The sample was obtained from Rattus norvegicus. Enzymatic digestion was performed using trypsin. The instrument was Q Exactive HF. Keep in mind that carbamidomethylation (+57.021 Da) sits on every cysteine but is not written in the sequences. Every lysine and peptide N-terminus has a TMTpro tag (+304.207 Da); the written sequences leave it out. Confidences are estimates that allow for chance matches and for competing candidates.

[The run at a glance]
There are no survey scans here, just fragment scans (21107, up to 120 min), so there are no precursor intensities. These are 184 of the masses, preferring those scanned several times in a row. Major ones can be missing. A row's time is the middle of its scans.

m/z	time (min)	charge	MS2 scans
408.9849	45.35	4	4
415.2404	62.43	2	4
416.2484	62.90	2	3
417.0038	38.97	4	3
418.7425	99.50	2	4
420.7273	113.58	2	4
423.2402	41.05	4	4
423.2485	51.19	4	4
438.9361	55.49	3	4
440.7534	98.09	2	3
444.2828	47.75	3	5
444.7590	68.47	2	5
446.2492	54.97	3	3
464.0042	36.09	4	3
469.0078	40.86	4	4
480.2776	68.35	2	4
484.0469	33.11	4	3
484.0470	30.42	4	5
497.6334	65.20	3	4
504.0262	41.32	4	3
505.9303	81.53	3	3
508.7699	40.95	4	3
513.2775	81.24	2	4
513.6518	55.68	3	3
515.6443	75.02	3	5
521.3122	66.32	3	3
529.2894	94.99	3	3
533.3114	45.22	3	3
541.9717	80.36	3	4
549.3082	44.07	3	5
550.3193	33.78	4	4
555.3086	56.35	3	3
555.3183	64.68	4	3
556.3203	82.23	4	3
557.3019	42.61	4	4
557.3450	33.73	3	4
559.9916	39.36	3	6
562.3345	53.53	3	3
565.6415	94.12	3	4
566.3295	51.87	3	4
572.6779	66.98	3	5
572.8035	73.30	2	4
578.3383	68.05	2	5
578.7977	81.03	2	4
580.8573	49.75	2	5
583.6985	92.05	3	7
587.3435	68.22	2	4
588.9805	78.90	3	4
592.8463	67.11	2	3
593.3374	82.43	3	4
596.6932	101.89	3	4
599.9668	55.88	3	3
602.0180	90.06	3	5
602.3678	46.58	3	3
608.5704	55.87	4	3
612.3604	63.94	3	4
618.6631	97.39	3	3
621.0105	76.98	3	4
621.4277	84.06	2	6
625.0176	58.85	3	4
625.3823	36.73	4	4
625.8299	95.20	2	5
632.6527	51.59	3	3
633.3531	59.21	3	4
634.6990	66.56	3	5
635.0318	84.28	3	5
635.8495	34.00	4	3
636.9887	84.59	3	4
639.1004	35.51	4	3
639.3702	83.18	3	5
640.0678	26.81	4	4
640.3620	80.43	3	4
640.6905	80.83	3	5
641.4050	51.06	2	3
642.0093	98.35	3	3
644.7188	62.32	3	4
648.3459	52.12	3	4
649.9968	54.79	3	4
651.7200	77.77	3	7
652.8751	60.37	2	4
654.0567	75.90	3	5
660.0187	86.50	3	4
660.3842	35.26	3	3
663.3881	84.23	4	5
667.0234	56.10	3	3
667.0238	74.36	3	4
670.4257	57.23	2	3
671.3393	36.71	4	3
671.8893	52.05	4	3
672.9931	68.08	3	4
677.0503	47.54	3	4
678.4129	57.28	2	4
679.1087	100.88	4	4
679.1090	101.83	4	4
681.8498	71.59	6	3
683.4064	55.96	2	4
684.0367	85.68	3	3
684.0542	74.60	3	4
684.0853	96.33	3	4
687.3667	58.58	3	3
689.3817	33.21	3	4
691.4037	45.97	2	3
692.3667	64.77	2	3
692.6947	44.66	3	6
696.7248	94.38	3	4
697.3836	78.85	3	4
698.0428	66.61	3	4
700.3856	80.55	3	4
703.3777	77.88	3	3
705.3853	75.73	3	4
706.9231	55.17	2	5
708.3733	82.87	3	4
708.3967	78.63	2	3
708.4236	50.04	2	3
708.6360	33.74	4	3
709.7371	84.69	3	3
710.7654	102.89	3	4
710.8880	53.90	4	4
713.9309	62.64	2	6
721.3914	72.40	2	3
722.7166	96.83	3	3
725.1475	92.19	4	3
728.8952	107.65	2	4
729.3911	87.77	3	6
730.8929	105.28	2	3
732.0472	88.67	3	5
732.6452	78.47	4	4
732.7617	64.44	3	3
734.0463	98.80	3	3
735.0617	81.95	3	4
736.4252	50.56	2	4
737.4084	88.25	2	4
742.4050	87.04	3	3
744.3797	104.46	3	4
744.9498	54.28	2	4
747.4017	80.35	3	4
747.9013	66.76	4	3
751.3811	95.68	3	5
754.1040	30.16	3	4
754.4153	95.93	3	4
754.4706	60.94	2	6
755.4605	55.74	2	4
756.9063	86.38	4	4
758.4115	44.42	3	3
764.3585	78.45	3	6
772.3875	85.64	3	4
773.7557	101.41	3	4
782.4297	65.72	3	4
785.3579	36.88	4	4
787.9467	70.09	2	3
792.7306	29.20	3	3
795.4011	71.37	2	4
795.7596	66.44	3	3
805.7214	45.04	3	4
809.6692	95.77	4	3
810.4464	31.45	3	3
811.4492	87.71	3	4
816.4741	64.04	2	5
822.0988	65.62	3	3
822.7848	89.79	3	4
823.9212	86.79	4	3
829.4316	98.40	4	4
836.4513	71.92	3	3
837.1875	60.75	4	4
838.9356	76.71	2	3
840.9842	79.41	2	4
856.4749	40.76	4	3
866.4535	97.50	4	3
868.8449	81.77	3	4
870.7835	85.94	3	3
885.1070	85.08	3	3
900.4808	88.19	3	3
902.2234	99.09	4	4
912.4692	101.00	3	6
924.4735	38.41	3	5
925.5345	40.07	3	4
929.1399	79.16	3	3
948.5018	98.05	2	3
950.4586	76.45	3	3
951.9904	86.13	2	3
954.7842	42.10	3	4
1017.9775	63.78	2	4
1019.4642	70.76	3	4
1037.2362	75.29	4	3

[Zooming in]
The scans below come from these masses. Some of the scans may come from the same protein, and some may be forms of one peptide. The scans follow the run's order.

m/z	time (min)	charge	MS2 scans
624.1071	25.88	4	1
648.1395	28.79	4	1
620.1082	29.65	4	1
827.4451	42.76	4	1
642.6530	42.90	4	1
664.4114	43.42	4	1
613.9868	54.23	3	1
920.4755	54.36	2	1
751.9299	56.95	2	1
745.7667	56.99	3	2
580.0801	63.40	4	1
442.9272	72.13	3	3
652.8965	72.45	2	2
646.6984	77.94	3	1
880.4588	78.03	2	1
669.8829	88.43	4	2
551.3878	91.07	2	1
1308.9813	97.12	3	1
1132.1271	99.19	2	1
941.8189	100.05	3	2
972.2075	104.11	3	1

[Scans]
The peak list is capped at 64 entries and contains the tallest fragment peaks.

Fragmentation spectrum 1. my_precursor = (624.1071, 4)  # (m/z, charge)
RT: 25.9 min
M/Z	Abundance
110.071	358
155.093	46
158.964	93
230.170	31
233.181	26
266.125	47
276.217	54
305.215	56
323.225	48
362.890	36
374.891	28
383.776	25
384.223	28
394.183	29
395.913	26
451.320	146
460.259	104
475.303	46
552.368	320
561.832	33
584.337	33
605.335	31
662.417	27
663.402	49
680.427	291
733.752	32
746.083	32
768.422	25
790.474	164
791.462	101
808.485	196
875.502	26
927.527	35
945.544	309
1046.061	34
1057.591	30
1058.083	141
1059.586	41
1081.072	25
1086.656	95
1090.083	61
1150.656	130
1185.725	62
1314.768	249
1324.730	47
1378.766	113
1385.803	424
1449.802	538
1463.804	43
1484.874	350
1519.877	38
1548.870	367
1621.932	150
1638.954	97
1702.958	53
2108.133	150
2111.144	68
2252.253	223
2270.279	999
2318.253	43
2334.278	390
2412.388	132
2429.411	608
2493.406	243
Marked peaks:
mz,ion
451.320,y1 +K
552.368,y2 +T
680.427,y3 +Q
808.485,y4 +Q
945.544,y5 +H
1150.656,b4
384.223,b4³⁺
1378.766,b6 +VE
460.259,b6³⁺
1449.802,b7 +A
1548.870,b8 +V
605.335,b10³⁺ +HQ
662.417,y3-H2O
663.402,y3-NH3
790.474,y4-H2O
791.462,y4-NH3
927.527,y5-H2O
1463.804,y10-NH3
1086.656,b4-CH4SO
1185.725,b5-CH4SO
1314.768,b6-CH4SO
1385.803,b7-CH4SO
1484.874,b8-CH4SO
1621.932,b9-CH4SO
2493.406,prec
394.183,int. HQQ
110.071,imm. H
305.215,intact tag
Best match: M[Oxidation]KEHVEAVHQQTK - very high

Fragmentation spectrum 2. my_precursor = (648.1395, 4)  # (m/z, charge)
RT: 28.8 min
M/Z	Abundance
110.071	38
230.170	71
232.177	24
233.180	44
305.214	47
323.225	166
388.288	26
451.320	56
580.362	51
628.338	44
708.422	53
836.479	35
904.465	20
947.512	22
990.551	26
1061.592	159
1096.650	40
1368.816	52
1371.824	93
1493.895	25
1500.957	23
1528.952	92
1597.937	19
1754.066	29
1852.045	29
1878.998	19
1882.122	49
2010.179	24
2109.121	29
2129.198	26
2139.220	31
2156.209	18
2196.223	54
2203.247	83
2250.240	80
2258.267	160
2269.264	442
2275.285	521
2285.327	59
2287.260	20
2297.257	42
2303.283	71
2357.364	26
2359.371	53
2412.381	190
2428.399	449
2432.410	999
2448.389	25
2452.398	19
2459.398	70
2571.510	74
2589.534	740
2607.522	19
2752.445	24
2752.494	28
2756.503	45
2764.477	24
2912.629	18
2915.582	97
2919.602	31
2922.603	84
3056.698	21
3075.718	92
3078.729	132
Marked peaks:
mz,ion
451.320,y1 +K
580.362,y2 +E
708.422,y3 +Q
836.479,y4 +Q
1061.592,y6 +PQ
1493.895,y7 +K
1096.650,b4
1528.952,b5 +K
1754.066,b7 +PQ
1882.122,b8 +Q
2010.179,b9 +Q
2139.220,b10 +E
947.512,y5-NH3
1500.957,a5
2589.534,prec
305.214,intact tag
Best match: TKEEKPQQQEK - high

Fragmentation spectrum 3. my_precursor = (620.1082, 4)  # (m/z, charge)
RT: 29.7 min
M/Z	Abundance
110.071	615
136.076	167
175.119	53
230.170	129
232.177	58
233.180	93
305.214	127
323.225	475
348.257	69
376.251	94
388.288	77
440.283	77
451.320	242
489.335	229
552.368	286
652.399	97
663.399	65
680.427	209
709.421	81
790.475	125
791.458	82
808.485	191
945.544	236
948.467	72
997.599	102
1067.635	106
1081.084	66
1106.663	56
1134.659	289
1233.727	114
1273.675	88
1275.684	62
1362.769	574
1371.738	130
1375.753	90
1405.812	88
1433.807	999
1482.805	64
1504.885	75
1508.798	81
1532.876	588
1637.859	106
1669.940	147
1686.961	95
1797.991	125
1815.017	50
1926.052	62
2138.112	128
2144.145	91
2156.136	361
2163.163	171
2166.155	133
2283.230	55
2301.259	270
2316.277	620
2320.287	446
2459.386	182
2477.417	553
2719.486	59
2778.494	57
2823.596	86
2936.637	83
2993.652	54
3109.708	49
Compared with scan 1, this peptide measures about 16.00 Da lighter. Shared peaks include scan 1's y1, y2, y3, y4 and y5. Moved by the same mass: that scan's b4 to 1134.659, b6 to 1362.769, b7 to 1433.807, b8 to 1532.876.
Marked peaks:
mz,ion
451.320,y1 +K
552.368,y2 +T
680.427,y3 +Q
808.485,y4 +Q
945.544,y5 +H
997.599,b3 +MKE
1134.659,b4 +H
1233.727,b5 +V
1362.769,b6 +E
1433.807,b7 +A
1532.876,b8 +V
1669.940,b9 +H
1797.991,b10 +Q
1926.052,b11 +Q
663.399,y3-NH3
790.475,y4-H2O
791.458,y4-NH3
1106.663,a4
1405.812,a7
1504.885,a8
2477.417,prec
110.071,imm. H
305.214,intact tag
Best match: MKEHVEAVHQQTK - very high

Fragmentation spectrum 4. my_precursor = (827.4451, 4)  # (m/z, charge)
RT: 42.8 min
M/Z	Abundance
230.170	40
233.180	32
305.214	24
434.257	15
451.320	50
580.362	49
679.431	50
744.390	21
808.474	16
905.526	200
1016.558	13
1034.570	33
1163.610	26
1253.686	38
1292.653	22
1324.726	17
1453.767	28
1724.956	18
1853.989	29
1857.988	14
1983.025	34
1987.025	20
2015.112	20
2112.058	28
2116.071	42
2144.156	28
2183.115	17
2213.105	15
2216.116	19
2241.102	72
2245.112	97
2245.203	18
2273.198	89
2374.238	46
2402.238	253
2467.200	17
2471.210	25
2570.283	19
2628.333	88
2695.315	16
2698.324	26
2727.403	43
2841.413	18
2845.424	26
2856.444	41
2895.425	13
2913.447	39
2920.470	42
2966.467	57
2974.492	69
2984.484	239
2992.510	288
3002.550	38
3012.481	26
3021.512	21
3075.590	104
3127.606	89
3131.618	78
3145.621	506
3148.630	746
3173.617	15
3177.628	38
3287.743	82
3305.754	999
Marked peaks:
mz,ion
451.320,y1 +K
580.362,y2 +E
679.431,y3 +V
808.474,y4 +E
905.526,y5 +P
1034.570,y6 +E
1163.610,y7 +E
1292.653,y8 +E
1724.956,y9 +K
1853.989,y10 +E
1983.025,y11 +E
2183.115,y13 +EA
434.257,b1 +E
1253.686,b5
1324.726,b6 +A
1453.767,b7 +E
2015.112,b9 +EK
2144.156,b10 +E
2273.198,b11 +E
2402.238,b12 +E
2628.333,b14 +PE
2727.403,b15 +V
2856.444,b16 +E
1016.558,y6-H2O
2245.203,a11
2374.238,a12
305.214,intact tag
Best match: EEKEEAEEKEEEPEVEK - very high

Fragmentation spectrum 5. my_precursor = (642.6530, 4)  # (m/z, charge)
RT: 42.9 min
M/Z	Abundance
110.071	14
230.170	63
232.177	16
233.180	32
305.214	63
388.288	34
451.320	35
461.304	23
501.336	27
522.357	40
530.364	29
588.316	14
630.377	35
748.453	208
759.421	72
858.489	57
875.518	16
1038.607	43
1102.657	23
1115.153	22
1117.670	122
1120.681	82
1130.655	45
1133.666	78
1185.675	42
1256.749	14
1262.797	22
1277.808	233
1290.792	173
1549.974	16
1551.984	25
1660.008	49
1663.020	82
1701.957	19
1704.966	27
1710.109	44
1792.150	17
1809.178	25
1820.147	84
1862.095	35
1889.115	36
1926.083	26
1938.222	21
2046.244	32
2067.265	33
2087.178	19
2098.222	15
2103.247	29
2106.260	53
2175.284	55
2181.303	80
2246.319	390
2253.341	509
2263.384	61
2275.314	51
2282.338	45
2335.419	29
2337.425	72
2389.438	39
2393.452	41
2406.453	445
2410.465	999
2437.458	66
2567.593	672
Marked peaks:
mz,ion
451.320,y1 +K
522.357,y2 +A
748.453,y4 +PE
1277.808,y6 +PK
1710.109,y7 +K
1809.178,y8 +V
1938.222,y9 +E
2067.265,y10 +E
501.336,b2 +PV
630.377,b3 +E
759.421,b4 +E
858.489,b5 +V
1290.792,b6 +K
1820.147,b8 +PK
2046.244,b10 +PE
1792.150,y8-NH3
1262.797,a6
2567.593,prec
305.214,intact tag
Best match: PVEEVKPKPEAK - very high

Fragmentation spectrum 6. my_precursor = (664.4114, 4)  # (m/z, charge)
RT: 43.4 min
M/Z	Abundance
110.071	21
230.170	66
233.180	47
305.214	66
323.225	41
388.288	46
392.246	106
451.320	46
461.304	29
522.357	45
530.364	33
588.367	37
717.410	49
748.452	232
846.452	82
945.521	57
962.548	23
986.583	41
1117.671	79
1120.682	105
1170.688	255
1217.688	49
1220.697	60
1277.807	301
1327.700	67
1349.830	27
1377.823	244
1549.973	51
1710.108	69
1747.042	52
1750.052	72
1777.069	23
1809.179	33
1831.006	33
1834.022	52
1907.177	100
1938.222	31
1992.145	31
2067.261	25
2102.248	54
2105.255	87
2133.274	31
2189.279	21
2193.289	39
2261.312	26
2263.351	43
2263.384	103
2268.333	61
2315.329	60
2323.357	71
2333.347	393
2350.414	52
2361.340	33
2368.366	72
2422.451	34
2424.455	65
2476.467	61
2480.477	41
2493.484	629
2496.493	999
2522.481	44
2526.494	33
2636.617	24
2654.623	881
Compared with scan 5, this peptide measures about 87.03 Da heavier. The peaks in common include that scan's y1, y2, y4, y6, y7, y8, y9 and y10. Moved by the same mass: that scan's b2 to 588.367 (b3 here), b3 to 717.410 (b4 here), b4 to 846.452 (b5 here), b5 to 945.521 (b6 here), b6 to 1377.823 (b7 here).
Marked peaks:
mz,ion
451.320,y1 +K
522.357,y2 +A
748.452,y4 +PE
1277.807,y6 +PK
1710.108,y7 +K
1809.179,y8 +V
1938.222,y9 +E
2067.261,y10 +E
2263.384,y12 +PV
392.246,b1 +S
588.367,b3 +PV
717.410,b4 +E
846.452,b5 +E
945.521,b6 +V
1377.823,b7 +K
1907.177,b9 +PK
2133.274,b11 +PE
461.304,a2
1349.830,a7
2654.623,prec
986.583,int. PVEEVK
305.214,intact tag
Best match: SPVEEVKPKPEAK - very high

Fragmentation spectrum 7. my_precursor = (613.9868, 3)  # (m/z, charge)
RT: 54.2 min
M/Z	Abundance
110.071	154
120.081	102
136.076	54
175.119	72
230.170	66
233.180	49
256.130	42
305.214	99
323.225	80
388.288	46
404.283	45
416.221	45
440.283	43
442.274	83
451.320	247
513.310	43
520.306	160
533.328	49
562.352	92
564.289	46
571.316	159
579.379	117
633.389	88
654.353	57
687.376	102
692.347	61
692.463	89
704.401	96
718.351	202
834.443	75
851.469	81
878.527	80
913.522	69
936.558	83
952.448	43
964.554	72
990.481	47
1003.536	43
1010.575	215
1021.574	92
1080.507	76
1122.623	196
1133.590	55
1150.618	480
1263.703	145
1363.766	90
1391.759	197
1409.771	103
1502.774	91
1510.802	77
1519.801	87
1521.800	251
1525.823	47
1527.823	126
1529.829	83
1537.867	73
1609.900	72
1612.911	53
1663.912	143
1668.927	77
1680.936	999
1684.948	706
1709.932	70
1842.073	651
Marked peaks:
mz,ion
175.119,y1 +R
564.289,y4 +FNQ
692.347,y5 +Q
520.306,b2 +SQ
633.389,b3 +L
120.081,imm. F
305.214,intact tag
Best match: SQLQGAMQQFNQR - high
Looks chimeric with: RNEFLGELQK [z=3] - y1 451.320, y2 579.379, y3 692.463, b3 704.401, b4 851.469, y5 878.527, b5 964.554, b6 1021.574, b7 1150.618, b8 1263.703, b9 1391.759

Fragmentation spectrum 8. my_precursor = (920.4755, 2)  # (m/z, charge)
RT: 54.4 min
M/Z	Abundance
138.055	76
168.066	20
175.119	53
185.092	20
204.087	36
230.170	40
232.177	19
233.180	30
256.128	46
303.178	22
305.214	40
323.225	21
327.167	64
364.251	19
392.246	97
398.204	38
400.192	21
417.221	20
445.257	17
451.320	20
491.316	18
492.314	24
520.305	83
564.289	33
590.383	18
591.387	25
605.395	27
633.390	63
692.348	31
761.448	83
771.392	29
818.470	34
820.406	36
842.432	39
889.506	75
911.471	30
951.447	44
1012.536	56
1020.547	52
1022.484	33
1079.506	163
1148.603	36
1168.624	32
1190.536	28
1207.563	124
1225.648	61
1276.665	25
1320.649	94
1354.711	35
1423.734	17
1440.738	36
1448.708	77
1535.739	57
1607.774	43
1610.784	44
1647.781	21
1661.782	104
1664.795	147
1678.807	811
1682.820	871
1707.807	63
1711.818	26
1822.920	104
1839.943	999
The same neutral mass as scan 7, in a different charge state and at about the same time. Shared peaks include scan 7's b2, b3, y1, y4 and y5.
Marked peaks:
mz,ion
175.119,y1 +R
303.178,y2 +Q
417.221,y3 +N
564.289,y4 +F
692.348,y5 +Q
820.406,y6 +Q
951.447,y7 +M
1022.484,y8 +A
1079.506,y9 +G
1207.563,y10 +Q
1320.649,y11 +L
1448.708,y12 +Q
392.246,b1 +S
520.305,b2 +Q
633.390,b3 +L
761.448,b4 +Q
818.470,b5 +G
889.506,b6 +A
1020.547,b7 +M
1148.603,b8 +Q
1276.665,b9 +Q
1423.734,b10 +F
400.192,y3-NH3
1190.536,y10-NH3
364.251,a1
492.314,a2
605.395,a3
911.471,prec-H2O²⁺
1839.943,prec
305.214,intact tag
Best match: SQLQGAMQQFNQR - very high

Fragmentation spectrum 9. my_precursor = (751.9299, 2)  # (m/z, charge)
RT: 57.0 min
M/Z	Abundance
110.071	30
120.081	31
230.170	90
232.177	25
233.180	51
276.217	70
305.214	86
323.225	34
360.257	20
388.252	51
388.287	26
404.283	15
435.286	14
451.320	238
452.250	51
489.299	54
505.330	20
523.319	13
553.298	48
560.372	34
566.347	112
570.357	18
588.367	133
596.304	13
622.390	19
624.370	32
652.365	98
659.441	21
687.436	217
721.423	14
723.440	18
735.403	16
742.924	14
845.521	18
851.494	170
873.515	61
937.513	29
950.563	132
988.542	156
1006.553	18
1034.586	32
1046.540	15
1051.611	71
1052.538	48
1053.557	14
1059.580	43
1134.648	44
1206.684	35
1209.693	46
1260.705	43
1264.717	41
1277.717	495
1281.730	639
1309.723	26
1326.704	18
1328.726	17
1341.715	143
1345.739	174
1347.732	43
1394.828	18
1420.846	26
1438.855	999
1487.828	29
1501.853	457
Marked peaks:
mz,ion
451.320,y1 +K
566.347,y2 +D
851.494,y4 +VW
950.563,y5 +V
1051.611,y6 +T
452.250,b1 +M[Oxidation]
553.298,b2 +T
652.365,b3 +V
937.513,b5 +VW
1052.538,b6 +D
735.403,y3-NH3
1034.586,y6-NH3
489.299,b2-CH4SO
588.367,b3-CH4SO
687.436,b4-CH4SO
873.515,b5-CH4SO
988.542,b6-CH4SO
624.370,a3
742.924,prec-H2O²⁺
305.214,intact tag
Best match: M[Oxidation]TVVWDK - very high

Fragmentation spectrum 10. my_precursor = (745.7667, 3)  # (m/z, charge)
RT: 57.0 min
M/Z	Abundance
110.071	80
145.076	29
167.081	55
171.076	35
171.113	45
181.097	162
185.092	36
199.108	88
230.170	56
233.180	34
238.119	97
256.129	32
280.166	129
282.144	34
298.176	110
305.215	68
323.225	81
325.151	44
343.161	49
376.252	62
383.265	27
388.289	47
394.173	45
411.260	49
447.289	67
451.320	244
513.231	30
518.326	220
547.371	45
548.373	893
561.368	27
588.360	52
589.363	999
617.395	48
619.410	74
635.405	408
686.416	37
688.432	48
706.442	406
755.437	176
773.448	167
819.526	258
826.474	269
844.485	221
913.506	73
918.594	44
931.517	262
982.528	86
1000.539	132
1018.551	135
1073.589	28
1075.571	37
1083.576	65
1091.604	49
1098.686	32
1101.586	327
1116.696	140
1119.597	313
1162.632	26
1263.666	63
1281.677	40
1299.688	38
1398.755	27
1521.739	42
Marked peaks:
mz,ion
451.320,y1 +K
548.373,y2 +P
635.405,y3 +S
706.442,y4 +A
819.526,y5 +I
918.594,y6 +V
1116.696,y8 +PT
376.252,b1 +A
447.289,b2 +A
518.326,b3 +A
589.363,b4 +A
686.416,b5 +P
773.448,b6 +S
844.485,b7 +A
931.517,b8 +S
1018.551,b9 +S
1119.597,b10 +T
617.395,y3-H2O
688.432,y4-H2O
1098.686,y8-H2O
755.437,b6-H2O
826.474,b7-H2O
913.506,b8-H2O
1000.539,b9-H2O
1101.586,b10-H2O
1299.688,b12-H2O
1398.755,b13-H2O
561.368,a4
1091.604,a10
167.081,int. PS-H2O
171.113,int. TP-CO
181.097,int. TP-H2O
185.092,int. PS
199.108,int. TP
238.119,int. APS-H2O
256.129,int. APS
280.166,int. PTV-H2O
298.176,int. PTV
343.161,int. PSAS
411.260,int. PTVI
305.215,intact tag
Best match: AAAAPSASSTPTVIASPK - very high

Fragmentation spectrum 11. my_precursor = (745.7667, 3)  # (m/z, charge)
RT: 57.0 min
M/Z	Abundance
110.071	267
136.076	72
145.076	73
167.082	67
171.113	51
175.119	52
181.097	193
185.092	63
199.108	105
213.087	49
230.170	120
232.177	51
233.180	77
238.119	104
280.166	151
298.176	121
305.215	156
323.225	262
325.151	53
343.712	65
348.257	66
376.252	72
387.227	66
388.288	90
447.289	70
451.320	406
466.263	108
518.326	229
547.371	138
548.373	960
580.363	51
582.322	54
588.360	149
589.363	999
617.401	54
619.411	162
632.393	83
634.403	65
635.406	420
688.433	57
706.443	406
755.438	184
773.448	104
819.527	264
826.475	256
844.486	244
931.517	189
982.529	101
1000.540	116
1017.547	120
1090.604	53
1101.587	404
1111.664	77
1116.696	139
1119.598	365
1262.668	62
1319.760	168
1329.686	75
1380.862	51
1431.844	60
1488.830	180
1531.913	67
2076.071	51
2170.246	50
The same precursor as scan 10 and at about the same time. Recurring here: scan 10's b8, b10, y1, y2, y3, y4, y5 and y8.
Marked peaks:
mz,ion
451.320,y1 +K
548.373,y2 +P
635.406,y3 +S
706.443,y4 +A
819.527,y5 +I
1116.696,y8 +PTV
376.252,b1 +A
447.289,b2 +A
518.326,b3 +A
589.363,b4 +A
773.448,b6 +PS
844.486,b7 +A
931.517,b8 +S
1119.598,b10 +ST
617.401,y3-H2O
688.433,y4-H2O
755.438,b6-H2O
826.475,b7-H2O
1000.540,b9-H2O
1101.587,b10-H2O
348.257,a1
167.082,int. PS-H2O
171.113,int. TP-CO
181.097,int. TP-H2O
185.092,int. PS
199.108,int. TP
280.166,int. PTV-H2O
298.176,int. PTV
305.215,intact tag
Best match: AAAAPSASSTPTVIASPK - very high

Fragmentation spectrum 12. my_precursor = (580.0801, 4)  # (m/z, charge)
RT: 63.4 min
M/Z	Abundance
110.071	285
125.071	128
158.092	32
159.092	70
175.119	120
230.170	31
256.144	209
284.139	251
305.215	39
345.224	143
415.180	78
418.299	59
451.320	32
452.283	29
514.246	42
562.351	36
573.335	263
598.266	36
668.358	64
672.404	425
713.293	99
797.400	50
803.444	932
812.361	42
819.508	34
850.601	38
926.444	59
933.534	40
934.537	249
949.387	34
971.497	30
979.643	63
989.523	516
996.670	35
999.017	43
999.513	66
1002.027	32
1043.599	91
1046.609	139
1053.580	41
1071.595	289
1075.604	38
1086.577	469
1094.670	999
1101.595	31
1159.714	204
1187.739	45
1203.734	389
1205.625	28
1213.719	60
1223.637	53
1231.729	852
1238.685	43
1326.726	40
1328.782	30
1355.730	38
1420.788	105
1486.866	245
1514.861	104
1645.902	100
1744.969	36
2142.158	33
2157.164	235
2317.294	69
Marked peaks:
mz,ion
175.119,y1 +R
345.224,y3 +GI
573.335,y5 +VE
672.404,y6 +V
803.444,y7 +M
989.523,y8 +W
1086.577,y9 +P
1223.637,y10 +H
418.299,b1 +L
850.601,b2 +K
979.643,b3 +E
1094.670,b4 +D
1231.729,b5 +H
1328.782,b6 +P
1514.861,b7 +W
1645.902,b8 +M
1744.969,b9 +V
158.092,y1-NH3
1205.625,y10-H2O
1213.719,b5-H2O
1203.734,a5
1486.866,a7
2317.294,prec
256.144,int. PW-CO
284.139,int. PW
415.180,int. PWM
514.246,int. PWMV
562.351,int. KE
110.071,imm. H
159.092,imm. W
305.215,intact tag
Best match: LKEDHPWMVVEGIR - very high

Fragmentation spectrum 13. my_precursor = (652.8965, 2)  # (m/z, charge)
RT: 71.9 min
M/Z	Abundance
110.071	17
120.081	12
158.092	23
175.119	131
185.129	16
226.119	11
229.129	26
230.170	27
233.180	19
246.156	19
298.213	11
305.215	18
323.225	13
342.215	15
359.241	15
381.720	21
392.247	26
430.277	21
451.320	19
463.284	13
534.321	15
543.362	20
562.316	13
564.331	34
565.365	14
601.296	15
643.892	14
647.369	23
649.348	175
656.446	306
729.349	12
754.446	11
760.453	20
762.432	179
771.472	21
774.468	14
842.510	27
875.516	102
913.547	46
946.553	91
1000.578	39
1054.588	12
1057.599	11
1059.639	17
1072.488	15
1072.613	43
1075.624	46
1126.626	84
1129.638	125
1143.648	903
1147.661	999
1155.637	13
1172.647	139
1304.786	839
Marked peaks:
mz,ion
175.119,y1 +R
246.156,y2 +A
359.241,y3 +L
430.277,y4 +A
543.362,y5 +I
656.446,y6 +I
771.472,y7 +D
842.510,y8 +A
913.547,y9 +A
392.247,b1 +S
463.284,b2 +A
534.321,b3 +A
649.348,b4 +D
762.432,b5 +I
875.516,b6 +I
946.553,b7 +A
1059.639,b8 +L
158.092,y1-NH3
229.129,y2-NH3
342.215,y3-NH3
754.446,y7-NH3
643.892,prec-H2O²⁺
1304.786,prec
298.213,int. IIA
305.215,intact tag
Best match: SAADIIALAR - very high

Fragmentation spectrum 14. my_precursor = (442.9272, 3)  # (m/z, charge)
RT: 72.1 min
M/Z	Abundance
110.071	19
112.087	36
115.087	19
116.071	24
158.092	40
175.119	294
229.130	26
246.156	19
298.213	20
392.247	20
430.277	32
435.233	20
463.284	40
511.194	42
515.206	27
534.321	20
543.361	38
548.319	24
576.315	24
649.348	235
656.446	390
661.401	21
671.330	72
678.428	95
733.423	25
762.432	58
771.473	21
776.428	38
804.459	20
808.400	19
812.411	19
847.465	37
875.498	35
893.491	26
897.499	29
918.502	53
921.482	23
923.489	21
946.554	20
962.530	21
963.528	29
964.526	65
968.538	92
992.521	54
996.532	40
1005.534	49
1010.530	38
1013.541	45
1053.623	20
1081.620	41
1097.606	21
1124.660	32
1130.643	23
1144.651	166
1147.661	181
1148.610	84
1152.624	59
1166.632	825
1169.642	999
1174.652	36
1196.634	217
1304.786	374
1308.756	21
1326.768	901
Compared with scan 13, the neutral mass is about 21.98 Da heavier. Shared peaks include scan 13's b1, b2, b3, y1, y2, y4, y5 and y6. Moved by the same mass: scan 13's b4 to 671.330, b6 to 897.499, b7 to 968.538, b8 to 1081.620.
Marked peaks:
mz,ion
175.119,y1 +R
246.156,y2 +A
430.277,y4 +AL
543.361,y5 +I
656.446,y6 +I
392.247,b1 +S
463.284,b2 +A
534.321,b3 +A
671.330,b4 +D[Cation:Na]
897.499,b6 +II
968.538,b7 +A
1081.620,b8 +L
158.092,y1-NH3
229.130,y2-NH3
776.428,y7-NH3
847.465,y8-NH3
918.502,y9-NH3
1053.623,a8
1326.768,prec
112.087,imm. R-NH3
Best match: SAADIIALAR with a sodium ion in place of a proton (+21.982 Da) (unlocalised) - high

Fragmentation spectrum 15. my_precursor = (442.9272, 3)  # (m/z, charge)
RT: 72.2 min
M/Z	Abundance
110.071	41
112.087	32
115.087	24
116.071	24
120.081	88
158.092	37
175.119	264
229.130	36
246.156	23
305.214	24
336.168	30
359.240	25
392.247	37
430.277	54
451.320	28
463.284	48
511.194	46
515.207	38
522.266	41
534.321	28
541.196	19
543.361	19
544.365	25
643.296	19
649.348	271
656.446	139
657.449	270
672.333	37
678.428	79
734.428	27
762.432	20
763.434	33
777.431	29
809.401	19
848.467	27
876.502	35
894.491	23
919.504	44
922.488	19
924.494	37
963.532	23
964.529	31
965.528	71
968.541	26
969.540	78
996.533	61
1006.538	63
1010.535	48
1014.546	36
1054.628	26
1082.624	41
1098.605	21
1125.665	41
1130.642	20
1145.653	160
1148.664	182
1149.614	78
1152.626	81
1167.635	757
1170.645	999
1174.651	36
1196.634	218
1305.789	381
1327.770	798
Marked peaks:
mz,ion
175.119,y1 +R
246.156,y2 +A
359.240,y3 +L
430.277,y4 +A
543.361,y5 +I
656.446,y6 +I
392.247,b1 +S
463.284,b2 +A
534.321,b3 +A
968.541,b7
158.092,y1-NH3
229.130,y2-NH3
112.087,imm. R-NH3
305.214,intact tag
Best match: SAADIIALAR and a sodium ion in place of a proton (+21.982 Da), position not fixed by the fragments - low

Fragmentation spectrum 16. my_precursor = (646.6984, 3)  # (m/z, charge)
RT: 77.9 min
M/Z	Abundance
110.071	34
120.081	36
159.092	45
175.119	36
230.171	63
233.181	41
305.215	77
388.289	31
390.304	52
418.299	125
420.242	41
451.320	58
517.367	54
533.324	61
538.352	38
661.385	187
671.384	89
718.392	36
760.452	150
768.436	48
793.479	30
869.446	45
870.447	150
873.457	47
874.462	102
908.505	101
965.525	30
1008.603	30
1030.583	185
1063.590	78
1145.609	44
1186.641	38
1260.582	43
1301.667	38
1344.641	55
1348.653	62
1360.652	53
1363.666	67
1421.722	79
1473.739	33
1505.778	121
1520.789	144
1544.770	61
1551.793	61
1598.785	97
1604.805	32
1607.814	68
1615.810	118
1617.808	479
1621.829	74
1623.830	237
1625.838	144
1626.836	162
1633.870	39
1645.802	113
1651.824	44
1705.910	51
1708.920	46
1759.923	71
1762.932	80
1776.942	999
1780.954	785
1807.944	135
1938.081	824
Marked peaks: no ion series assigned
Best match: no reliable match

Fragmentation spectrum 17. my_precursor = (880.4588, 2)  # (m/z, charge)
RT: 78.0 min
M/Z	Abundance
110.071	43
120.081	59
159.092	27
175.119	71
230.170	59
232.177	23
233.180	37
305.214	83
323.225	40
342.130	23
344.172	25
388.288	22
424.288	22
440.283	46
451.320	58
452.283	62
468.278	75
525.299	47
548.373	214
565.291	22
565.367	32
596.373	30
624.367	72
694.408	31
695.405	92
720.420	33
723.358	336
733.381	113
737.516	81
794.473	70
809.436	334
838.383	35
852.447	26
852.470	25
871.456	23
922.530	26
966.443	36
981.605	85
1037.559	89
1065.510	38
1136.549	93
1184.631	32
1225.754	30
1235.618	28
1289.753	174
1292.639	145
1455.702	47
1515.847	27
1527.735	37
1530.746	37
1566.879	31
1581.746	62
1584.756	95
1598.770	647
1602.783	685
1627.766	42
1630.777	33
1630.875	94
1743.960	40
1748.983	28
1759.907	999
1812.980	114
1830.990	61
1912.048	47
Marked peaks:
mz,ion
175.119,y1 +R
723.358,y6
838.383,y7 +D
966.443,y8 +Q
1065.510,y9 +V
1136.549,y10 +A
1235.618,y11 +V
1292.639,y12 +G
468.278,b1 +Y
525.299,b2 +G
624.367,b3 +V
695.405,b4 +A
794.473,b5 +V
922.530,b6 +Q
1037.559,b7 +D
1184.631,b8 +F
344.172,y2-NH3
440.283,a1
596.373,a3
871.456,prec-H2O²⁺
1759.907,prec
120.081,imm. F
159.092,imm. W
305.214,intact tag
Best match: YGVAVQDFAGSWR - very high

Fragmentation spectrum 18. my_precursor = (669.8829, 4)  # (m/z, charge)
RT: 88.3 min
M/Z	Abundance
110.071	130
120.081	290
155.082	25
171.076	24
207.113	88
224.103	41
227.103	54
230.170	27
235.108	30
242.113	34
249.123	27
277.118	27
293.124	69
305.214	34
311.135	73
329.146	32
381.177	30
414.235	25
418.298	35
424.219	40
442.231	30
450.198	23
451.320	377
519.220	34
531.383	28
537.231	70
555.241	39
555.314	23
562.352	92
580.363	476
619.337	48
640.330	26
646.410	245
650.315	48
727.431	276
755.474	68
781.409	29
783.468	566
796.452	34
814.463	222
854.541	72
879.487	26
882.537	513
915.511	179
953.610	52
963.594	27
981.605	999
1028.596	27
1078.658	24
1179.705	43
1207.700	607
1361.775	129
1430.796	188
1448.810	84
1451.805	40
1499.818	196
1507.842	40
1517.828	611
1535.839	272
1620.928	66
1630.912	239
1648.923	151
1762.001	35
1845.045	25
Marked peaks:
mz,ion
451.320,y1 +K
580.363,y2 +E
727.431,y3 +F
814.463,y4 +S
915.511,y5 +T
1028.596,y6 +L
418.298,b1 +I
531.383,b2 +I
646.410,b3 +D
783.468,b4 +H
882.537,b5 +V
981.605,b6 +V
1078.658,b7 +P
1207.700,b8 +E
1361.775,b10 +PG
1448.810,b11 +S
1535.839,b12 +S
1648.923,b13 +L
1762.001,b14 +L
562.352,y2-H2O
796.452,y4-H2O
1451.805,y11-H2O
963.594,b6-H2O
1430.796,b11-H2O
1517.828,b12-H2O
1630.912,b13-H2O
1845.045,b15-H2O
755.474,a4
854.541,a5
953.610,a6
1179.705,a8
1507.842,a12
1620.928,a13
155.082,int. PG
207.113,int. SF-CO
224.103,int. PGS-H2O
227.103,int. PE
235.108,int. SF
242.113,int. PGS
249.123,int. FE-CO
277.118,int. FE
329.146,int. PGSS
381.177,int. PEPG
442.231,int. PGSSL
555.241,int. PEPGSS
555.314,int. PGSSLL
110.071,imm. H
120.081,imm. F
305.214,intact tag
Best match: IIDHVVPEPGSSLLTSFEK - very high

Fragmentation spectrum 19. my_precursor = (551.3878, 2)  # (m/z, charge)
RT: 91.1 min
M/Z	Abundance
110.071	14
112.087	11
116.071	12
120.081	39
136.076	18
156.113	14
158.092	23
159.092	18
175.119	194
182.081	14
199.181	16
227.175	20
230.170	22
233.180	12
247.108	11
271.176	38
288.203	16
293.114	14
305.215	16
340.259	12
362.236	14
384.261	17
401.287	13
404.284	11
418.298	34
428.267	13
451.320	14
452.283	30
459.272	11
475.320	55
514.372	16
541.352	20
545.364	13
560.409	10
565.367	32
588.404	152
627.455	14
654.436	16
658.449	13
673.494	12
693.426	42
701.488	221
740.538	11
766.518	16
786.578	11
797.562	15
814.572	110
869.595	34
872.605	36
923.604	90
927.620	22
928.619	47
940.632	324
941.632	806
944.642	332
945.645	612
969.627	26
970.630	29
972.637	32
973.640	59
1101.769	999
Marked peaks:
mz,ion
175.119,y1 +R
288.203,y2 +L
401.287,y3 +L
514.372,y4 +L
627.455,y5 +L
740.538,y6 +L
362.236,b1 +G
475.320,b2 +L
588.404,b3 +L
701.488,b4 +L
814.572,b5 +L
158.092,y1-NH3
271.176,y2-NH3
384.261,y3-NH3
560.409,a3
673.494,a4
786.578,a5
1101.769,prec
112.087,imm. R-NH3
305.215,intact tag
Best match: GLLLLLR - moderate / GLLLLIR - very low / GLLILLR - very low
I/L variants: identical fragment masses.

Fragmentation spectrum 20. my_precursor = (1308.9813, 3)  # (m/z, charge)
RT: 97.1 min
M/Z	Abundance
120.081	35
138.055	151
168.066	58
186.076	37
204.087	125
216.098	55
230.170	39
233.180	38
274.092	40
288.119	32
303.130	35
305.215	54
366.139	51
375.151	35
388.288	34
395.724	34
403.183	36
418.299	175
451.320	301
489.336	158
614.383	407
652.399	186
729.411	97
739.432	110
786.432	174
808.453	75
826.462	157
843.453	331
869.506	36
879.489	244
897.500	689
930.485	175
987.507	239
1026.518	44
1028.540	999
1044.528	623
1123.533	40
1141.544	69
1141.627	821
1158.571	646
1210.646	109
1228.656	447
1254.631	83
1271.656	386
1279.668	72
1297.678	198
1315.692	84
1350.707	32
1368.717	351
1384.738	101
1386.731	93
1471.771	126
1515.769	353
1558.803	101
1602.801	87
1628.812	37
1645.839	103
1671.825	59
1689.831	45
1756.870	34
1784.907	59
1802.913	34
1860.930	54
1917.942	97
Marked peaks:
mz,ion
451.320,y1 +K
614.383,y2 +Y
729.411,y3 +D
786.432,y4 +G
843.453,y5 +G
930.485,y6 +S
987.507,y7 +G
1044.528,y8 +G
1158.571,y9 +N
1271.656,y10 +L
1384.738,y11 +L
1471.771,y12 +S
1558.803,y13 +S
1645.839,y14 +S
1860.930,y16 +SQ
418.299,b1 +L
489.336,b2 +A
652.399,b3 +Y
739.432,b4 +S
826.462,b5 +S
897.500,b6 +A
1028.540,b7 +M
1141.627,b8 +L
1228.656,b9 +S
1315.692,b10 +S
1386.731,b11 +A
1515.769,b12 +E
1602.801,b13 +S
1689.831,b14 +S
1802.913,b15 +L
1917.942,b16 +D
1026.518,y8-H2O
1141.544,y9-NH3
1254.631,y10-NH3
1628.812,y14-NH3
1756.870,y15-NH3
808.453,b5-H2O
879.489,b6-H2O
1210.646,b9-H2O
1297.678,b10-H2O
1368.717,b11-H2O
1671.825,b14-H2O
1784.907,b15-H2O
869.506,a6
216.098,int. SQ
288.119,int. SAE
303.130,int. SQS
375.151,int. SSAE
403.183,int. SSLD
120.081,imm. F
305.215,intact tag
Best match: LAYSSAMLSSAESSLDFSQSSSLLNGGSGGDYK - very high

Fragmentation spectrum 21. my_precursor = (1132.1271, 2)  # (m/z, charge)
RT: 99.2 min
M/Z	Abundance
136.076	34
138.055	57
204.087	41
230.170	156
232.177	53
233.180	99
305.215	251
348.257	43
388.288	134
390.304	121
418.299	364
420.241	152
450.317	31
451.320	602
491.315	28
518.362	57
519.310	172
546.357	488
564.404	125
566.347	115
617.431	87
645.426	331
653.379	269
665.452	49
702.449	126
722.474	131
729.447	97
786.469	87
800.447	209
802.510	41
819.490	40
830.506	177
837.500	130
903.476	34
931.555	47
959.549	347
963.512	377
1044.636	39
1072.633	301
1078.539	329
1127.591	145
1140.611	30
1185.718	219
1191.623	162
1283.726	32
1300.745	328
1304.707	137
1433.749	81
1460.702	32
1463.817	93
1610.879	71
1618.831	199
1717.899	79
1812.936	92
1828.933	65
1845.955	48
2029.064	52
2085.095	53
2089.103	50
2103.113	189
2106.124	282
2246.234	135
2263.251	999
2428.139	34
Marked peaks:
mz,ion
451.320,y1 +K
566.347,y2 +D
653.379,y3 +S
800.447,y4 +F
963.512,y5 +Y
1078.539,y6 +D
1191.623,y7 +I
1304.707,y8 +L
1433.749,y9 +E
1618.831,y11 +GQ
1717.899,y12 +V
1845.955,y13 +Q
418.299,b1 +L
546.357,b2 +Q
645.426,b3 +V
702.449,b4 +G
830.506,b5 +Q
959.549,b6 +E
1072.633,b7 +L
1185.718,b8 +I
1300.745,b9 +D
1463.817,b10 +Y
1610.879,b11 +F
1812.936,b13 +SD
1828.933,y13-NH3
1283.726,b9-NH3
390.304,a1
518.362,a2
617.431,a3
802.510,a5
931.555,a6
1044.636,a7
2263.251,prec
136.076,imm. Y
305.215,intact tag
Best match: LQVGQELIDYFSDK - very high

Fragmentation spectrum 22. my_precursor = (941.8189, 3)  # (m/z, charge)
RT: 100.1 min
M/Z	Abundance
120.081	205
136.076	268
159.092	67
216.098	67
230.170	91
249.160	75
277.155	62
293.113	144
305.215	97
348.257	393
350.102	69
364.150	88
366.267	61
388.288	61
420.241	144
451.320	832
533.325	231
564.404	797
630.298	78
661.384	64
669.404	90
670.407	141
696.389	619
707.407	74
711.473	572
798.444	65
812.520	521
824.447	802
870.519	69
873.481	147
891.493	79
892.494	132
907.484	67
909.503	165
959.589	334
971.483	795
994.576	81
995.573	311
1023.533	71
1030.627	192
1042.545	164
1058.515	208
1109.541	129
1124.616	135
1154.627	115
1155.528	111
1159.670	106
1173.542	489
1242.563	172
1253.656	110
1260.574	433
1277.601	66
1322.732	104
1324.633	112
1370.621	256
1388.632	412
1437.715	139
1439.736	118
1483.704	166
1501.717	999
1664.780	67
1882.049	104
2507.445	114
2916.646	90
Marked peaks:
mz,ion
451.320,y1 +K
564.404,y2 +L
711.473,y3 +F
812.520,y4 +T
959.589,y5 +F
1030.627,y6 +A
1159.670,y7 +E
1322.732,y8 +Y
420.241,b1 +D
533.325,b2 +L
696.389,b3 +Y
824.447,b4 +Q
971.483,b5 +M[Oxidation]
1058.515,b6 +S
1173.542,b7 +D
1260.574,b8 +S
1388.632,b9 +Q
1501.717,b10 +L
1664.780,b11 +Y
907.484,b5-CH4SO
1109.541,b7-CH4SO
1155.528,b7-H2O
1242.563,b8-H2O
1324.633,b9-CH4SO
1370.621,b9-H2O
1437.715,b10-CH4SO
1483.704,b10-H2O
216.098,int. SQ
249.160,int. LY-CO
277.155,int. LY
293.113,int. YE
350.102,int. M[Oxidation]SD
364.150,int. YEA
120.081,imm. F
136.076,imm. Y
305.215,intact tag
Best match: DLYQM[Oxidation]SDSQLYEAFTFLK - very high

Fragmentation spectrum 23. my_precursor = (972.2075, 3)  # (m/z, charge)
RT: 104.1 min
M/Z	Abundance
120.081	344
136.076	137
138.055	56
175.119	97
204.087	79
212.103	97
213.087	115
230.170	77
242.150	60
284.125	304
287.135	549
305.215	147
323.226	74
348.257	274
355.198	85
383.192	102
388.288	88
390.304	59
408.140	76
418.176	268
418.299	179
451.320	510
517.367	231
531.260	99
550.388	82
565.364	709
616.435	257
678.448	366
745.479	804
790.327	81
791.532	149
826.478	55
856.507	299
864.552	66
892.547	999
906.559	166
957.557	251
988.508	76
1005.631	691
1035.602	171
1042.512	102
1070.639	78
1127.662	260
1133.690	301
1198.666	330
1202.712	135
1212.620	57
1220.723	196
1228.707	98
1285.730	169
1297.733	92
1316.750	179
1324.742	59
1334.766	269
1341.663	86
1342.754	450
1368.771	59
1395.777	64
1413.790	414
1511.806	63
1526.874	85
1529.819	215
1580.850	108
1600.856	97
Marked peaks:
mz,ion
451.320,y1 +K
565.364,y2 +N
678.448,y3 +I
791.532,y4 +L
906.559,y5 +D
1035.602,y6 +E
1198.666,y7 +Y
1297.733,y8 +V
1368.771,y9 +A
1580.850,y11 +PD
418.299,b1 +I
517.367,b2 +V
616.435,b3 +V
745.479,b4 +E
892.547,b5 +F
1005.631,b6 +L
1133.690,b7 +Q
1220.723,b8 +S
1334.766,b9 +N
1202.712,b8-H2O
1316.750,b9-H2O
1529.819,b11-NH3
1600.856,b12-NH3
390.304,a1
864.552,a5
212.103,int. NP
213.087,int. PD
242.150,int. LQ
284.125,int. PDA
383.192,int. PDAV
408.140,int. YED
120.081,imm. F
136.076,imm. Y
305.215,intact tag
Best match: IVVEFLQSNPDAVYEDLINK - very high

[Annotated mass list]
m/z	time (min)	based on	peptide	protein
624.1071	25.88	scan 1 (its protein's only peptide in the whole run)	M[Oxidation]KEHVEAVHQQTK	Xaf1 (rests on one peptide)
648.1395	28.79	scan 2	TKEEKPQQQEK	Nefm
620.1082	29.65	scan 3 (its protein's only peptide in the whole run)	MKEHVEAVHQQTK	Xaf1 (rests on one peptide)
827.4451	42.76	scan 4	EEKEEAEEKEEEPEVEK	Nefm
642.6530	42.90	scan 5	PVEEVKPKPEAK	Nefm
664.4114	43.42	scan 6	SPVEEVKPKPEAK	Nefm
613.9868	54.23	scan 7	SQLQGAMQQFNQR	Itch
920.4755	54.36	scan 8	SQLQGAMQQFNQR	Itch
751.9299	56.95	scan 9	M[Oxidation]TVVWDK	Crmp1
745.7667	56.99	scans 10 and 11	AAAAPSASSTPTVIASPK	Gabra3
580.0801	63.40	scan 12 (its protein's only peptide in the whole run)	LKEDHPWMVVEGIR	Fsd1 (rests on one peptide)
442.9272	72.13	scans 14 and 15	SAADIIALAR and a sodium ion in place of a proton (+21.982 Da), position not fixed by the fragments	Crmp1
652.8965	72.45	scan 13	SAADIIALAR	Crmp1
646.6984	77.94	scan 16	not assigned	-
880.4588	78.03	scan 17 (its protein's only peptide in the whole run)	YGVAVQDFAGSWR	Clmn (rests on one peptide)
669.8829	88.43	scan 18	IIDHVVPEPGSSLLTSFEK	Crmp1
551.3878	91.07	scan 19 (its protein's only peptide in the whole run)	GLLLLLR (I or L uncertain)	Rictor (rests on one peptide)
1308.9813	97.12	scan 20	LAYSSAMLSSAESSLDFSQSSSLLNGGSGGDYK	Nefm
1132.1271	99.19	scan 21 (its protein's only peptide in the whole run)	LQVGQELIDYFSDK	Clasp1 (rests on one peptide)
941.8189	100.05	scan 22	DLYQM[Oxidation]SDSQLYEAFTFLK	Crmp1
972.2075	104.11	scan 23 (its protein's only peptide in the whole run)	IVVEFLQSNPDAVYEDLINK	Dnmt1 (rests on one peptide)

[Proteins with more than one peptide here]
- Scans 2, 4, 5, 6 and 20: 5 peptides of Neurofilament medium polypeptide (Nefm, P12839). These scans cover residues 62-94, 486-502, 609-621 and 692-702 of its 846 residues.
- Scans 9, 13, 14, 18 and 22: 4 peptides of Dihydropyrimidinase-related protein 1 (Crmp1, Q62950). These scans cover residues 104-122, 172-189, 259-268 and 362-368 of its 572 residues. Scan 15 may belong here too.